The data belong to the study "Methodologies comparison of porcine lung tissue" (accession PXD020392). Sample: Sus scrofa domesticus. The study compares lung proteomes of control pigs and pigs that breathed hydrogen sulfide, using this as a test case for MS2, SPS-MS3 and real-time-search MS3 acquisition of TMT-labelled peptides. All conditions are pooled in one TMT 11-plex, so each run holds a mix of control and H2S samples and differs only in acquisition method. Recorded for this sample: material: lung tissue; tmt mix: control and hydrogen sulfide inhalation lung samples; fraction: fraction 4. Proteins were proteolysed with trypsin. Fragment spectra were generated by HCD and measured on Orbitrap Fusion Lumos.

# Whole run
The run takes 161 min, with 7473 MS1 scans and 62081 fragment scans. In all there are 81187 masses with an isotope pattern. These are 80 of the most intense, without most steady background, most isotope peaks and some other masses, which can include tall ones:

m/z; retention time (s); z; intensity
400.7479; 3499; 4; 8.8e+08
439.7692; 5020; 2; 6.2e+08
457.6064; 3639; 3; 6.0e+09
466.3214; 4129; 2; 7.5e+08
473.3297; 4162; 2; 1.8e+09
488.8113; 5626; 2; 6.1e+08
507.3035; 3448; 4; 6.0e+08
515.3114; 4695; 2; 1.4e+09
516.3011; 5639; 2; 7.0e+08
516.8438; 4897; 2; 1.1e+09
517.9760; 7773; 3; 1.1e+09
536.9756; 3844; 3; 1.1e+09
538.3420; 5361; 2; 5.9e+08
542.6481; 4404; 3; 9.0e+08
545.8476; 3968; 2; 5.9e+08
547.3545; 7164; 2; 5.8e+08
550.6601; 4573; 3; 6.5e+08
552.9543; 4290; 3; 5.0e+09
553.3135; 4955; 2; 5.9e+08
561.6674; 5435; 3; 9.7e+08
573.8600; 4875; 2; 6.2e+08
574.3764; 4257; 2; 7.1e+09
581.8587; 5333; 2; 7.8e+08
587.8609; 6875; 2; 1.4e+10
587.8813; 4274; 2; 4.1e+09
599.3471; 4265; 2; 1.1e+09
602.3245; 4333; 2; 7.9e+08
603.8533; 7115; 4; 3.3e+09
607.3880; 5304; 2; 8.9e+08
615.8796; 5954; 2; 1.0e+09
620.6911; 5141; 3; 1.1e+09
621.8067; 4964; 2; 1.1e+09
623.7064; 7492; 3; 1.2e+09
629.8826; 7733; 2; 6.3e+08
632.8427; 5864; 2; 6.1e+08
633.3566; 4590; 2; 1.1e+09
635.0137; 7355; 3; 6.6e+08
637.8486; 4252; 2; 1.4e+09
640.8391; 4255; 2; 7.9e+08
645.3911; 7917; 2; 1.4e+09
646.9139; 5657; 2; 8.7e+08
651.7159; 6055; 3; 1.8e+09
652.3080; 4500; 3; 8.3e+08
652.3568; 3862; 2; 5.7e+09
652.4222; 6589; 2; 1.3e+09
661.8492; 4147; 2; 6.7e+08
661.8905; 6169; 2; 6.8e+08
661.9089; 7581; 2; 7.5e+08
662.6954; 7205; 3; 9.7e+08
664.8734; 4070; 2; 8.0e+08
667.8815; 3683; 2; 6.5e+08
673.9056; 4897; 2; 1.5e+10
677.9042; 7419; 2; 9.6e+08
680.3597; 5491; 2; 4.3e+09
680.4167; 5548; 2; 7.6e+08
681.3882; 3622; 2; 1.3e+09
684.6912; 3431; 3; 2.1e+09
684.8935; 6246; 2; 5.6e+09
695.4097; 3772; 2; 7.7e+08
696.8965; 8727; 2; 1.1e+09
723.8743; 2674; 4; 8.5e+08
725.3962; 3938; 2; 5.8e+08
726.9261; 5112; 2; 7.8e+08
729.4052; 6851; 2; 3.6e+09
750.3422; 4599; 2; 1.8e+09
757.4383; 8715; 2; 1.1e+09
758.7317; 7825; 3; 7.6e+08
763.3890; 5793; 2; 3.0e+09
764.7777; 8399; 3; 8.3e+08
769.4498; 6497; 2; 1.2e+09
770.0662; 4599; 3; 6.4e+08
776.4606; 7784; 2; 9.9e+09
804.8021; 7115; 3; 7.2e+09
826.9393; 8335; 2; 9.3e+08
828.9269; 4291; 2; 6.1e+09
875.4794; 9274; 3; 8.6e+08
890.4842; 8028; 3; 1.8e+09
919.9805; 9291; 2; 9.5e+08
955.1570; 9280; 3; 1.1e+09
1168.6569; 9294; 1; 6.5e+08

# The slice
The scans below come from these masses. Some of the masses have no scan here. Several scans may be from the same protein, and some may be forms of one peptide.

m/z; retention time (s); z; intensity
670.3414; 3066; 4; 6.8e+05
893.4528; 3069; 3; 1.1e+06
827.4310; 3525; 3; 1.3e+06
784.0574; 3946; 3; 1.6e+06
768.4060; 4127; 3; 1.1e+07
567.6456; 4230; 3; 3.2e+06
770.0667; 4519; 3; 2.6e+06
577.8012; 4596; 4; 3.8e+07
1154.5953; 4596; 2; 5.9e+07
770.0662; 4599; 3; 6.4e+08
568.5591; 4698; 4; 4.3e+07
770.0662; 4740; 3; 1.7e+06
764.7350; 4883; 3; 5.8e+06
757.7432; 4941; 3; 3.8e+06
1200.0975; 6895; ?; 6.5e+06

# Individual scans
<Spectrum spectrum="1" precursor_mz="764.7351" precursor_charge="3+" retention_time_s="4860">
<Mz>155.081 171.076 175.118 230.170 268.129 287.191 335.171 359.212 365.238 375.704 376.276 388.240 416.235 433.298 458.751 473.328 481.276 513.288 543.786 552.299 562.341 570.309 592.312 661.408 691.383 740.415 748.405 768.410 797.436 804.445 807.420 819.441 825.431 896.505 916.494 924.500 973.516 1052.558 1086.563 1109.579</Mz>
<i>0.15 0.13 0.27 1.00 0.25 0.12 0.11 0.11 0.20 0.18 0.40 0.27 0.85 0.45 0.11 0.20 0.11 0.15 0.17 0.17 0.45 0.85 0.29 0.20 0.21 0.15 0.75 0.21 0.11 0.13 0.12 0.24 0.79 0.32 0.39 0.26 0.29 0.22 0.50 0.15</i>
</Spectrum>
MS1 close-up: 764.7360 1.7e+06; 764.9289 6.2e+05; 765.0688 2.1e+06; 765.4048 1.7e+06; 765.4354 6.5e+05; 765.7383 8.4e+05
Likeliest peptide: [TMT6plex]-GEPGPTGVQGPP[Oxidation]GPAGEEGK[TMT6plex] (90%)
From: Alpha1 chain of type I collagen (COL1A1, A0A1S7J210)
Peaks accounted for: tag ion (230.17), b4 (570.31), b2 (416.24), b7 (825.43), y5 (748.41), y9 (1086.56), y2 (433.30), y3 (562.34), y1 (376.28), y7 (916.49), a8 (896.51), y8 (973.52), y10 2+ (592.31), a2 (388.24), b8 (924.50), internal GPP[Oxidation] (268.13), y6 (819.44), b9 (1052.56), b6 (768.41), y4 (691.38), b4-H2O (552.30), y9 2+ (543.79), a6 (740.42), b3 (513.29), internal PG (155.08), b10 (1109.58), internal P[Oxidation]G (171.08), b7-H2O (807.42), b1 (287.19), y7 2+ (458.75), a7 (797.44)

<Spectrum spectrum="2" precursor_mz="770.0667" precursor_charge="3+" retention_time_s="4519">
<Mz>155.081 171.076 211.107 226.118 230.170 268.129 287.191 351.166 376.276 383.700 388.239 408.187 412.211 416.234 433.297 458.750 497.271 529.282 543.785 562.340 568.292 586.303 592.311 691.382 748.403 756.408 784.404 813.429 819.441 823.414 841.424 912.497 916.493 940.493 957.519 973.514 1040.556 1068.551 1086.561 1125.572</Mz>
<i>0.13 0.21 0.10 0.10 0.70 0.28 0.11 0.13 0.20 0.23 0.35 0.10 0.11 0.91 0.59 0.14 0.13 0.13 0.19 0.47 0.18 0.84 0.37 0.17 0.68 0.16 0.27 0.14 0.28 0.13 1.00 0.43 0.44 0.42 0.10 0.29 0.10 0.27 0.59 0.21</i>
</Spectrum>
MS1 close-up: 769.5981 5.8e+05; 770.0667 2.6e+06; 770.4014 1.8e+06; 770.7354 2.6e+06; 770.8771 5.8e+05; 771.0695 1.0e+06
Compared with scan 1, the neutral mass is about 15.99 Da heavier. Recurring here: that scan's y5, y6, y7, y7 2+, y8, y9, y9 2+ and y10 2+. Shifted by that mass: scan 1's b3 to 529.28, b4 to 586.30, b6 to 784.40, b7 to 841.42, b8 to 940.49.
Likeliest peptide: [TMT6plex]-GEP[Oxidation]GPTGVQGPP[Oxidation]GPAGEEGK[TMT6plex] (90%)
From: Alpha1 chain of type I collagen (COL1A1, A0A1S7J210)
Peaks accounted for: b7 (841.42), b2 (416.23), b4 (586.30), tag ion (230.17), y5 (748.40), y2 (433.30), y9 (1086.56), y3 (562.34), y7 (916.49), a8 (912.50), b8 (940.49), y10 2+ (592.31), a2 (388.24), y8 (973.51), y6 (819.44), internal P[Oxidation]GP (268.13), b9 (1068.55), b6 (784.40), b10 (1125.57), internal P[Oxidation]G (171.08), y1 (376.28), y9 2+ (543.79), b4-H2O (568.29), y4 (691.38), a6 (756.41), y7 2+ (458.75), a7 (813.43), internal GP (155.08), b3 (529.28), b7-H2O (823.41), b1 (287.19), internal PP[Oxidation] (211.11), internal GPA (226.12), a9 (1040.56)

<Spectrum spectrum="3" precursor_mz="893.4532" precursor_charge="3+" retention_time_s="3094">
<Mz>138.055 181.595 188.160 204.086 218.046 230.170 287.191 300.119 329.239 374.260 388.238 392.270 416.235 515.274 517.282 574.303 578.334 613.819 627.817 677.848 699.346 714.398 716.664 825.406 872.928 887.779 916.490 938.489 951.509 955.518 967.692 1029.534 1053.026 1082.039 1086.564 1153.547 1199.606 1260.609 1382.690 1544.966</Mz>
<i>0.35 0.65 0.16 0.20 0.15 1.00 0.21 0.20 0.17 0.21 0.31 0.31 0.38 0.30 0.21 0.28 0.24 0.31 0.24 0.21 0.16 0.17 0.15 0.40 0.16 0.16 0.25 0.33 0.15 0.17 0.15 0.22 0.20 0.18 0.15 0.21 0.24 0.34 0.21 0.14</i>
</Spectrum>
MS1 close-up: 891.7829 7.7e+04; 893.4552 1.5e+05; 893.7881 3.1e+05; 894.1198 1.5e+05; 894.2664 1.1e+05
Likeliest peptide: [TMT6plex]-GETGPAGRP[Oxidation]GEAGPP[Oxidation]GP[Oxidation]P[Oxidation]GP[Oxidation]AGEK[TMT6plex] (40%)
From: Alpha1 chain of type I collagen (COL1A1, A0A1S7J210), if the peptide is right
Peaks accounted for: tag ion (230.17), b16 2+ (825.41), b2 (416.24), b8-NH3 (938.49), a2 (388.24), y8 2+ (515.27), b4 (574.30), y7 (916.49), b11 2+ (627.82), y10 (1199.61), y8 (1029.53), b1 (287.19), b13 (1382.69), b3 (517.28), y20 2+ (1053.03), internal P[Oxidation]GE (300.12), b8 (955.52), parent-NH3 3+ (887.78), b17-H2O 2+ (872.93), y9 (1086.56)

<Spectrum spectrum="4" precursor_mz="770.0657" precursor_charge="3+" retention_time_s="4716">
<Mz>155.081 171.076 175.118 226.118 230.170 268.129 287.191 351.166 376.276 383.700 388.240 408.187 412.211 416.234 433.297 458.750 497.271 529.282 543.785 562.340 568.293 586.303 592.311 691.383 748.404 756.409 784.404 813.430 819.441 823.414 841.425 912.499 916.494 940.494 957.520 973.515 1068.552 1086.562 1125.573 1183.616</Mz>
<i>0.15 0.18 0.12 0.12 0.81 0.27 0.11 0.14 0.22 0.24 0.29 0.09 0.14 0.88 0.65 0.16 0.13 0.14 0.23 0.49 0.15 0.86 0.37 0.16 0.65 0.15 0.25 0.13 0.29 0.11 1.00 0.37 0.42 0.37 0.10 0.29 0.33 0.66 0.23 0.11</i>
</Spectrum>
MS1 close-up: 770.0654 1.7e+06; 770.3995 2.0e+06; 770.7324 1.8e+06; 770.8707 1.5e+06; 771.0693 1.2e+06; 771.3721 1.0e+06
Same precursor as scan 2, but 3 min later. Shared peaks include scan 2's y5, y6, y7, y7 2+, y8, y9, y9 2+ and y10 2+.
Likeliest peptide: [TMT6plex]-GEP[Oxidation]GPTGVQGPP[Oxidation]GPAGEEGK[TMT6plex] (90%)
From: Alpha1 chain of type I collagen (COL1A1, A0A1S7J210)
Peaks accounted for: b7 (841.43), b2 (416.23), b4 (586.30), tag ion (230.17), y9 (1086.56), y5 (748.40), y2 (433.30), y3 (562.34), y7 (916.49), b8 (940.49), y10 2+ (592.31), a8 (912.50), b9 (1068.55), a2 (388.24), y6 (819.44), y8 (973.52), internal P[Oxidation]GP (268.13), b6 (784.40), b10 (1125.57), y9 2+ (543.79), y1 (376.28), internal P[Oxidation]G (171.08), y4 (691.38), y7 2+ (458.75), a6 (756.41), b4-H2O (568.29), internal GP (155.08), b3 (529.28), a7 (813.43), internal GPA (226.12), b1 (287.19), y10 (1183.62), b7-H2O (823.41)

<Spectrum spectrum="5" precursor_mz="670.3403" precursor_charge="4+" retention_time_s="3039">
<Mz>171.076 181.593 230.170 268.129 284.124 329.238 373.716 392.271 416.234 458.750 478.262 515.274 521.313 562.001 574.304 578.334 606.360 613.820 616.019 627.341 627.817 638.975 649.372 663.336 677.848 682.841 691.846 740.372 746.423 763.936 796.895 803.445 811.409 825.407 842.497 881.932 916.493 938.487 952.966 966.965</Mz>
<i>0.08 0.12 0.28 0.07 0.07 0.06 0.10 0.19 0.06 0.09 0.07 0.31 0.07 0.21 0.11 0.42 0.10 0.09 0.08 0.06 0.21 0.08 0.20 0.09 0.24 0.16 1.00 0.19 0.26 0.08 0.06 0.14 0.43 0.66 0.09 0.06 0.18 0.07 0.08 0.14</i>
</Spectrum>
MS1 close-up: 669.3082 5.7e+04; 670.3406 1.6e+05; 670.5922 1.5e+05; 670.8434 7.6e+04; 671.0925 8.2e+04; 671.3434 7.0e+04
Likeliest peptide: none found

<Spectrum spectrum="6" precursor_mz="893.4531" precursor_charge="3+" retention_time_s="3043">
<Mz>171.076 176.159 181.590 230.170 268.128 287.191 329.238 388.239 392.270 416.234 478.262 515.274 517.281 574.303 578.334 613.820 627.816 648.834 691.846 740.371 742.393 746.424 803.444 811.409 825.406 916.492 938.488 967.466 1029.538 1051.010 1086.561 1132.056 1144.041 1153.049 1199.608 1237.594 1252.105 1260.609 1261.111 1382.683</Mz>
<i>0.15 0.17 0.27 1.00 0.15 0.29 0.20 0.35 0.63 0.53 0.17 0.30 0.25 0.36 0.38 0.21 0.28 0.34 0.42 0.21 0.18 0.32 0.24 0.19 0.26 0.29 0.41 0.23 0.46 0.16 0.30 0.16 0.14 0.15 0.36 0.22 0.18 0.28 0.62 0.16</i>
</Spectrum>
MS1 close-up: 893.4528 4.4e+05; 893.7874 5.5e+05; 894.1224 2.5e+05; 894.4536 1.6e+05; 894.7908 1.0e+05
Likeliest peptide: no reliable match

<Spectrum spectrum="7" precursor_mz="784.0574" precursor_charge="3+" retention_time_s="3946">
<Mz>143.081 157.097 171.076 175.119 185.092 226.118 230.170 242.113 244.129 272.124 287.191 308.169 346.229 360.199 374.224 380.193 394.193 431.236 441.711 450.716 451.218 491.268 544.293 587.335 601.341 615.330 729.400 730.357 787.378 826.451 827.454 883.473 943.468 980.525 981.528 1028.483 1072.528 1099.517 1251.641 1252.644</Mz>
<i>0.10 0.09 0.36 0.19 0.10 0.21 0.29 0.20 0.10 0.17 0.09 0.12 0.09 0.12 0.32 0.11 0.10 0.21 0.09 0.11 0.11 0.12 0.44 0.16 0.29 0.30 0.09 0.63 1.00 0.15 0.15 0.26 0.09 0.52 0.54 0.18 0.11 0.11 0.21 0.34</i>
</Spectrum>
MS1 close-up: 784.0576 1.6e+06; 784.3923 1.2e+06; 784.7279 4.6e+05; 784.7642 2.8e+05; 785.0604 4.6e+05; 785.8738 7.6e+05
Likeliest peptide: [TMT6plex]-GSP[Oxidation]GADGP[Oxidation]AGAP[Oxidation]GTPGPQGIAGQR (70%)
From: Alpha1 chain of type I collagen (COL1A1, A0A1S7J210), if the peptide is right
Peaks accounted for: b7 (787.38), b6 (730.36), y10 isotope (981.53), y10 (980.53), b4 (544.29), internal P[Oxidation]G (171.08), b2 (374.22), b5 (615.33), y6 (601.34), tag ion (230.17), y9 (883.47), y13 (1251.64), internal PQ (226.12), y4 (431.24), internal P[Oxidation]GA (242.11), y1 (175.12), b10 (1028.48), internal P[Oxidation]GT (272.12), a5 (587.34), y8 isotope (827.45), y8 (826.45), y3 (360.20), b11 (1099.52), internal PGPQ (380.19), internal P[Oxidation]G-CO (143.08), internal P[Oxidation]A (185.09), y7 (729.40), a2 (346.23), b1 (287.19), internal P[Oxidation]A-CO (157.10)

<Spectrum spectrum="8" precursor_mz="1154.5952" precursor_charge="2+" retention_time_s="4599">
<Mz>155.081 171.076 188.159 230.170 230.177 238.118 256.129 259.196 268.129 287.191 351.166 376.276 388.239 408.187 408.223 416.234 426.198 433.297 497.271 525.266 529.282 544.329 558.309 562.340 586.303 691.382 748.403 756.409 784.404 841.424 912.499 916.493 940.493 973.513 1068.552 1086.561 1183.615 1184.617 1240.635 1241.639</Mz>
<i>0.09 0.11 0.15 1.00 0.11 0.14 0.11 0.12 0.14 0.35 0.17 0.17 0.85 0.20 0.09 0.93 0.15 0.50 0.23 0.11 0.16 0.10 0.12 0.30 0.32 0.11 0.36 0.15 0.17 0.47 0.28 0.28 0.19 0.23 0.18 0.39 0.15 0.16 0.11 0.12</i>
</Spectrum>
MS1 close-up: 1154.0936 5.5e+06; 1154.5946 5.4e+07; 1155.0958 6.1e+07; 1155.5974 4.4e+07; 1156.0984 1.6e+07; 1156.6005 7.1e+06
The same neutral mass as scan 4, at another charge, but 2 min earlier. The peaks in common include scan 4's y2, y3, y4, y5, y7, y8, y9 and y10.
Likeliest peptide: [TMT6plex]-GEP[Oxidation]GPTGVQGPP[Oxidation]GPAGEEGK[TMT6plex] (90%)
From: Alpha1 chain of type I collagen (COL1A1, A0A1S7J210)
Peaks accounted for: tag ion (230.17), b2 (416.23), a2 (388.24), y2 (433.30), b7 (841.42), y9 (1086.56), y5 (748.40), b1 (287.19), b4 (586.30), y3 (562.34), a8 (912.50), y7 (916.49), y8 (973.51), b8 (940.49), b9 (1068.55), y1 (376.28), b6 (784.40), y10 isotope (1184.62), b3 (529.28), y10 (1183.62), a6 (756.41), internal P[Oxidation]GPTG (426.20), internal P[Oxidation]GP (268.13), internal GPT-H2O (238.12), a4 (558.31), a1 (259.20), y11 isotope (1241.64), y4 (691.38), internal P[Oxidation]G (171.08), internal P[Oxidation]GPTGV (525.27), y11 (1240.64), internal GPT (256.13), y3-H2O (544.33), internal GP (155.08)

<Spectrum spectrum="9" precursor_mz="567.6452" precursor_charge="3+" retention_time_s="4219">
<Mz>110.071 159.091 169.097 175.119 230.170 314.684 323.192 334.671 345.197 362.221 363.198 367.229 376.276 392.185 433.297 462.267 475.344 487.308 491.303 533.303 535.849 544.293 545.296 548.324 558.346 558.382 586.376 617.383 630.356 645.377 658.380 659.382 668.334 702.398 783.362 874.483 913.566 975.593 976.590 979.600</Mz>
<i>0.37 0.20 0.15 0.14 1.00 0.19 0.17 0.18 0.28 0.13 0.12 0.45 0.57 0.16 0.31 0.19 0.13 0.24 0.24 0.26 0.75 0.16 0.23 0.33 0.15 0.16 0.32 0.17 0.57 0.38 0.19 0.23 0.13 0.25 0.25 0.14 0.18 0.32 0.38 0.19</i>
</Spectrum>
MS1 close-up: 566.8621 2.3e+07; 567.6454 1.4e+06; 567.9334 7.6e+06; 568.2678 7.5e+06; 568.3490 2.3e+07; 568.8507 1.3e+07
Likeliest peptide: [TMT6plex]-GLTGSP[Oxidation]GSPGPDGK[TMT6plex] (40%) / [TMT6plex]-GLTGSPGSP[Oxidation]GPDGK[TMT6plex] (35%)
From: Alpha1 chain of type I collagen (COL1A1, A0A1S7J210), if the peptide is right
Peaks accounted for under the best match: tag ion (230.17), y1 (376.28), b5 (645.38), y3 (548.32), y2 (433.30), y5 (702.40), y4 2+ (323.19), a5 (617.38), b4 (558.35)

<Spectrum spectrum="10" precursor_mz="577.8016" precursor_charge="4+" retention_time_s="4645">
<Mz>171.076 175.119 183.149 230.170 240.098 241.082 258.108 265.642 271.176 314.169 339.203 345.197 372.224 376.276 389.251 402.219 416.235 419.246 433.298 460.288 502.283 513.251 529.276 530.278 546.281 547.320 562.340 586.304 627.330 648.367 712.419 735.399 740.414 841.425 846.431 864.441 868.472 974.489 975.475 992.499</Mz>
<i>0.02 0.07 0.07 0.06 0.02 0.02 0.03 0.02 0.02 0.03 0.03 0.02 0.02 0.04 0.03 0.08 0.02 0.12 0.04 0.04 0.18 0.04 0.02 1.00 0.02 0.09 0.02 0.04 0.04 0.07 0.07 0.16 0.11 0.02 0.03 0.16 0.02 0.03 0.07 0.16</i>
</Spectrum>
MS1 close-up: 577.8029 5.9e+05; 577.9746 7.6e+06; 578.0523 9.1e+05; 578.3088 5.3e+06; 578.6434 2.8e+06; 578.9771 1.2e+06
Likeliest peptide: [TMT6plex]-GEP[Oxidation]GPTGVQGPP[Oxidation]GPAGEEGK[TMT6plex] (35%)
From: Alpha1 chain of type I collagen (COL1A1, A0A1S7J210), if the peptide is right
Peaks accounted for: tag ion (230.17), y2 (433.30), y1 (376.28), b4 (586.30), b7 (841.43), b2 (416.24), y3 (562.34)

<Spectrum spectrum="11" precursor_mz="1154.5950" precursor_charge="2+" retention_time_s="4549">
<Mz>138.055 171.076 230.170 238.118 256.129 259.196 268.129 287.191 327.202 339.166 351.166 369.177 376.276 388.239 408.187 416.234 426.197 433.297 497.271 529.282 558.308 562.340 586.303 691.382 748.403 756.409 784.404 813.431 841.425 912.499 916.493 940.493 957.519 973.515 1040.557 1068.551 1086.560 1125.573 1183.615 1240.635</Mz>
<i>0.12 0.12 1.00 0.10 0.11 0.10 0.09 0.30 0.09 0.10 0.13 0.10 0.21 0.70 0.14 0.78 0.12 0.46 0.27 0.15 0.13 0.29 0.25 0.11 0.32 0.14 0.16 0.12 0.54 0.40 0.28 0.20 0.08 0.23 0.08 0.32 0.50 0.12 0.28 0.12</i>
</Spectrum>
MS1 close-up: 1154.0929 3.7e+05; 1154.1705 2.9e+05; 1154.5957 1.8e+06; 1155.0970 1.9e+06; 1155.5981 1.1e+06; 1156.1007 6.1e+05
Same neutral mass as scan 4, at another charge, but 3 min earlier. Shared peaks include scan 4's y2, y3, y4, y5, y7, y8, y9 and y10.
Likeliest peptide: [TMT6plex]-GEP[Oxidation]GPTGVQGPP[Oxidation]GPAGEEGK[TMT6plex] (90%)
From: Alpha1 chain of type I collagen (COL1A1, A0A1S7J210)
Peaks accounted for: tag ion (230.17), b2 (416.23), a2 (388.24), b7 (841.43), y9 (1086.56), y2 (433.30), a8 (912.50), b9 (1068.55), y5 (748.40), b1 (287.19), y3 (562.34), y7 (916.49), y10 (1183.62), b4 (586.30), y8 (973.52), y1 (376.28), b8 (940.49), b6 (784.40), b3 (529.28), a6 (756.41), a4 (558.31), y11 (1240.64), internal P[Oxidation]GPTG (426.20), b10 (1125.57), a7 (813.43), internal P[Oxidation]G (171.08), internal GPT (256.13), y4 (691.38), internal P[Oxidation]GPA (339.17), a1 (259.20), internal GPT-H2O (238.12), internal P[Oxidation]GPT (369.18), internal P[Oxidation]GP (268.13), a9 (1040.56)

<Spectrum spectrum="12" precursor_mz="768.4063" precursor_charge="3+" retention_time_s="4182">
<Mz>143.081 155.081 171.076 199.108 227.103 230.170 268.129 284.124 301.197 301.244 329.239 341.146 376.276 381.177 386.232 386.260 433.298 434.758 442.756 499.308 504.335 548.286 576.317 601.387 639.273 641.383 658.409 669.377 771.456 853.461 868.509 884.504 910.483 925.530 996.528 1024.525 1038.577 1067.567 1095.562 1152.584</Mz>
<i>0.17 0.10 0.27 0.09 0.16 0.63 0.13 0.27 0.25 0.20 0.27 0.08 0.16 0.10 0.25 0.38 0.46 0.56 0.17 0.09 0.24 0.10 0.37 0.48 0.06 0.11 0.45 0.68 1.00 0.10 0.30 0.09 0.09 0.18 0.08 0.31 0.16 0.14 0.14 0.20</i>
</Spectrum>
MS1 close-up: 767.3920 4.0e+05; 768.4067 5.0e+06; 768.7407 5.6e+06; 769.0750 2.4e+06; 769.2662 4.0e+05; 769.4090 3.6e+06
Likeliest peptide: [TMT6plex]-VGP[Oxidation]P[Oxidation]GPSGNAGP[Oxidation]P[Oxidation]GPP[Oxidation]GPAGK[TMT6plex] (75%)
From: Alpha1 chain of type I collagen (COL1A1, A0A1S7J210), if the peptide is right
Peaks accounted for: y6 (771.46), b5 (669.38), tag ion (230.17), y7 2+ (434.76), y4 (601.39), y2 (433.30), y5 (658.41), b2 (386.26), y10 2+ (576.32), b9 (1024.53), y7 (868.51), internal GP[Oxidation] (171.08), b1 (329.24), internal GP[Oxidation]P[Oxidation] (284.12), y4 2+ (301.20), y6 2+ (386.23), y3 (504.34), a1 (301.24), b11 (1152.58), y8 (925.53), internal GP[Oxidation]-CO (143.08), y1 (376.28), y9 (1038.58), internal P[Oxidation]P[Oxidation] (227.10), b10 (1095.56), a10 (1067.57), internal P[Oxidation]GP (268.13), y5-NH3 (641.38), internal GP (155.08), internal P[Oxidation]P[Oxidation]GP (381.18), b7 (853.46), b8 (910.48), internal P[Oxidation]P[Oxidation]-CO (199.11), b3 (499.31), a9 (996.53), internal GP[Oxidation]P[Oxidation]G (341.15)

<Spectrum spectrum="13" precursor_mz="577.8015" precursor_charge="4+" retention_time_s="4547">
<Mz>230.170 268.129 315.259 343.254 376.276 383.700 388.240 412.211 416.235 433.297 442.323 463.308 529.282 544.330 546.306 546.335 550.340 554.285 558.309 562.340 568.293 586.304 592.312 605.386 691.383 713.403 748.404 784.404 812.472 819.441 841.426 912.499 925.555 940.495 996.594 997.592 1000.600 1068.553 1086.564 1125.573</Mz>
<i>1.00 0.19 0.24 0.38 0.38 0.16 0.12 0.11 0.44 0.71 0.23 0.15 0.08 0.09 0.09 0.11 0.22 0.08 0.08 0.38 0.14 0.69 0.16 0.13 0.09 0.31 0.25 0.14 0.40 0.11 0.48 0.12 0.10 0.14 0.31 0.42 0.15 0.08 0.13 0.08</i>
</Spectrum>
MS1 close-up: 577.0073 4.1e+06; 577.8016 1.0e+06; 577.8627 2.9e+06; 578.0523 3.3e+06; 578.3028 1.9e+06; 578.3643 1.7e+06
The same neutral mass as scan 8, at another charge. The peaks in common include scan 8's b8, b9, y1, y2, y3, y4, y5 and y9.
Likeliest peptide: [TMT6plex]-GEP[Oxidation]GPTGVQGPP[Oxidation]GPAGEEGK[TMT6plex] (70%) / [TMT6plex]-GEP[Oxidation]GPTGVQGPPGP[Oxidation]AGEEGK[TMT6plex] (5%)
From: Alpha1 chain of type I collagen (COL1A1, A0A1S7J210), if the peptide is right
Peaks accounted for under the best match: tag ion (230.17), y2 (433.30), b4 (586.30), b7 (841.43), b2 (416.24), y1 (376.28), y3 (562.34), y5 (748.40), internal P[Oxidation]GP (268.13), y10 2+ (592.31), b4-H2O (568.29), b6 (784.40), b8 (940.50), y9 (1086.56), a8 (912.50), a2 (388.24), y6 (819.44), y4 (691.38), y3-H2O (544.33), a4 (558.31), b3 (529.28), b10 (1125.57), b9 (1068.55)

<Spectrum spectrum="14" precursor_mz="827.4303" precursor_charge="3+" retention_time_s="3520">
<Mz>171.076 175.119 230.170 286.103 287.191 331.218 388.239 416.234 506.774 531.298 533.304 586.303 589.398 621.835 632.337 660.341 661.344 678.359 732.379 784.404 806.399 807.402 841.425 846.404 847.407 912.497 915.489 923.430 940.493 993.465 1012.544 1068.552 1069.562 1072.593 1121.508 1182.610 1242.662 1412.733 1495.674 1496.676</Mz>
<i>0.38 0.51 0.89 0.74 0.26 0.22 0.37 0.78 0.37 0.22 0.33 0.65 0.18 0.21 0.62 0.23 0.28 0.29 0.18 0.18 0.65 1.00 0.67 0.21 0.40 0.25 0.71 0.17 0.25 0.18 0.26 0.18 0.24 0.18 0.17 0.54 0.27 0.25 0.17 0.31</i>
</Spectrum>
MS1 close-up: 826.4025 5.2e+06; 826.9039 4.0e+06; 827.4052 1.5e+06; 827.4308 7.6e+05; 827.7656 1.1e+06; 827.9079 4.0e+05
Relative to scan 2, this peptide measures about 172.09 Da heavier. Recurring here: that scan's b1, b2, b4, b6, b7, b8 and b9. Shifted by that mass, divided by the ion's charge: that scan's y10 2+ to 678.36 (y11 2+ here).
Likeliest peptide: [TMT6plex]-GEP[Oxidation]GPTGVQGP[Oxidation]P[Oxidation]GPAGEEGK[TMT6plex]R (70%)
From: Alpha1 chain of type I collagen (COL1A1, A0A1S7J210), if the peptide is right
Peaks accounted for: tag ion (230.17), b2 (416.23), b7 (841.43), b4 (586.30), y1 (175.12), a2 (388.24), y11 2+ (678.36), y10 (1242.66), b1 (287.19), b8 (940.49), a8 (912.50), y12 (1412.73), b9 isotope (1069.56), y10 2+ (621.84), y8 (1072.59), b9 (1068.55), b6 (784.40), y3 (589.40)

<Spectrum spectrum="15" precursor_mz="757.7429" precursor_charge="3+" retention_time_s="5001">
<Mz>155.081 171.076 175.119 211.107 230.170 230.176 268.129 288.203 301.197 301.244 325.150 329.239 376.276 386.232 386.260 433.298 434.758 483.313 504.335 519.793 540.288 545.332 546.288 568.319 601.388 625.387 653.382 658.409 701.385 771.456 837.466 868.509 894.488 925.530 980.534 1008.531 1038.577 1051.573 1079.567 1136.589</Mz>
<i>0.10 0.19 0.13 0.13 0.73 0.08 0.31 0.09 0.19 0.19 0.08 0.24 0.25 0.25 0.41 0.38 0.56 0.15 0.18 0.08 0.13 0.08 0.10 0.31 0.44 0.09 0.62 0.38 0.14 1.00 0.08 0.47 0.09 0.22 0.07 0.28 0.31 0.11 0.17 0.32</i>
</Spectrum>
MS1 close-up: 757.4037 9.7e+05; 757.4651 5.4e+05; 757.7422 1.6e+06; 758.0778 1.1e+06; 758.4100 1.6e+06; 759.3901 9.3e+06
Likeliest peptide: [TMT6plex]-VGPP[Oxidation]GPSGNAGPP[Oxidation]GPP[Oxidation]GPAGK[TMT6plex] (75%)
From: Alpha1 chain of type I collagen (COL1A1, A0A1S7J210), if the peptide is right
Peaks accounted for: y6 (771.46), tag ion (230.17), b5 (653.38), y7 2+ (434.76), y7 (868.51), y4 (601.39), b2 (386.26), y5 (658.41), y2 (433.30), b11 (1136.59), y10 2+ (568.32), internal GPP[Oxidation] (268.13), y9 (1038.58), b9 (1008.53), y6 2+ (386.23), y1 (376.28), b1 (329.24), y8 (925.53), internal P[Oxidation]G (171.08), a1 (301.24), y4 2+ (301.20), y3 (504.34), b10 (1079.57), b3 (483.31), internal PP[Oxidation] (211.11), a10 (1051.57), internal GP (155.08), b8 (894.49), a5 (625.39), b7 (837.47), internal GPP[Oxidation]G (325.15), y9 2+ (519.79), a9 (980.53)

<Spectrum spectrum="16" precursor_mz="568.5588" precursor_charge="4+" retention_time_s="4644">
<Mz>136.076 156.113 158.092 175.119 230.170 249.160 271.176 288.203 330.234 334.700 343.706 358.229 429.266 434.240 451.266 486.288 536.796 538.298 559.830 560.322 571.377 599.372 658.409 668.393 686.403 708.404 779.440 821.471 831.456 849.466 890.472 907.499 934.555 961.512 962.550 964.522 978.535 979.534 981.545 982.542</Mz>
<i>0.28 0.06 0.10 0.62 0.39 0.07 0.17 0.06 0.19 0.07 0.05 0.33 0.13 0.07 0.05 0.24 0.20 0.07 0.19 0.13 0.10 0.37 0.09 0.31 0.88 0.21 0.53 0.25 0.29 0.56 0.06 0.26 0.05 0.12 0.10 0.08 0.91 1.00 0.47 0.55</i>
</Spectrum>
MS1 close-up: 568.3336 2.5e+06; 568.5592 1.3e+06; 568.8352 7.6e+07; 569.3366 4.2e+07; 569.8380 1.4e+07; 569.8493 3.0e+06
Likeliest peptide: unidentified

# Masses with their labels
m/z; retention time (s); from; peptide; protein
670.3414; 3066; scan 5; unknown; -
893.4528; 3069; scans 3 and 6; [TMT6plex]-GETGPAGRP[Oxidation]GEAGPP[Oxidation]GP[Oxidation]P[Oxidation]GP[Oxidation]AGEK[TMT6plex] (only a guess); COL1A1, if the peptide is right
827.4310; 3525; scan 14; [TMT6plex]-GEP[Oxidation]GPTGVQGP[Oxidation]P[Oxidation]GPAGEEGK[TMT6plex]R (uncertain); COL1A1, if the peptide is right
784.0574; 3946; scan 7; [TMT6plex]-GSP[Oxidation]GADGP[Oxidation]AGAP[Oxidation]GTPGPQGIAGQR (uncertain); COL1A1, if the peptide is right
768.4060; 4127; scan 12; [TMT6plex]-VGP[Oxidation]P[Oxidation]GPSGNAGP[Oxidation]P[Oxidation]GPP[Oxidation]GPAGK[TMT6plex] (uncertain); COL1A1, if the peptide is right
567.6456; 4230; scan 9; [TMT6plex]-GLTGSP[Oxidation]GSPGPDGK[TMT6plex] (only a guess); COL1A1, if the peptide is right
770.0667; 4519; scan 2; [TMT6plex]-GEP[Oxidation]GPTGVQGPP[Oxidation]GPAGEEGK[TMT6plex]; COL1A1
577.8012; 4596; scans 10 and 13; [TMT6plex]-GEP[Oxidation]GPTGVQGPP[Oxidation]GPAGEEGK[TMT6plex] (uncertain); COL1A1, if the peptide is right
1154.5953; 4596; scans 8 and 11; [TMT6plex]-GEP[Oxidation]GPTGVQGPP[Oxidation]GPAGEEGK[TMT6plex]; COL1A1
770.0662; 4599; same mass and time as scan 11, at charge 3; [TMT6plex]-GEP[Oxidation]GPTGVQGPP[Oxidation]GPAGEEGK[TMT6plex]; COL1A1
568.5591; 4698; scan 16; unknown; -
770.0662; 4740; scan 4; [TMT6plex]-GEP[Oxidation]GPTGVQGPP[Oxidation]GPAGEEGK[TMT6plex]; COL1A1
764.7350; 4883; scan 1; [TMT6plex]-GEPGPTGVQGPP[Oxidation]GPAGEEGK[TMT6plex]; COL1A1
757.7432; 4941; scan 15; [TMT6plex]-VGPP[Oxidation]GPSGNAGPP[Oxidation]GPP[Oxidation]GPAGK[TMT6plex] (uncertain); COL1A1, if the peptide is right
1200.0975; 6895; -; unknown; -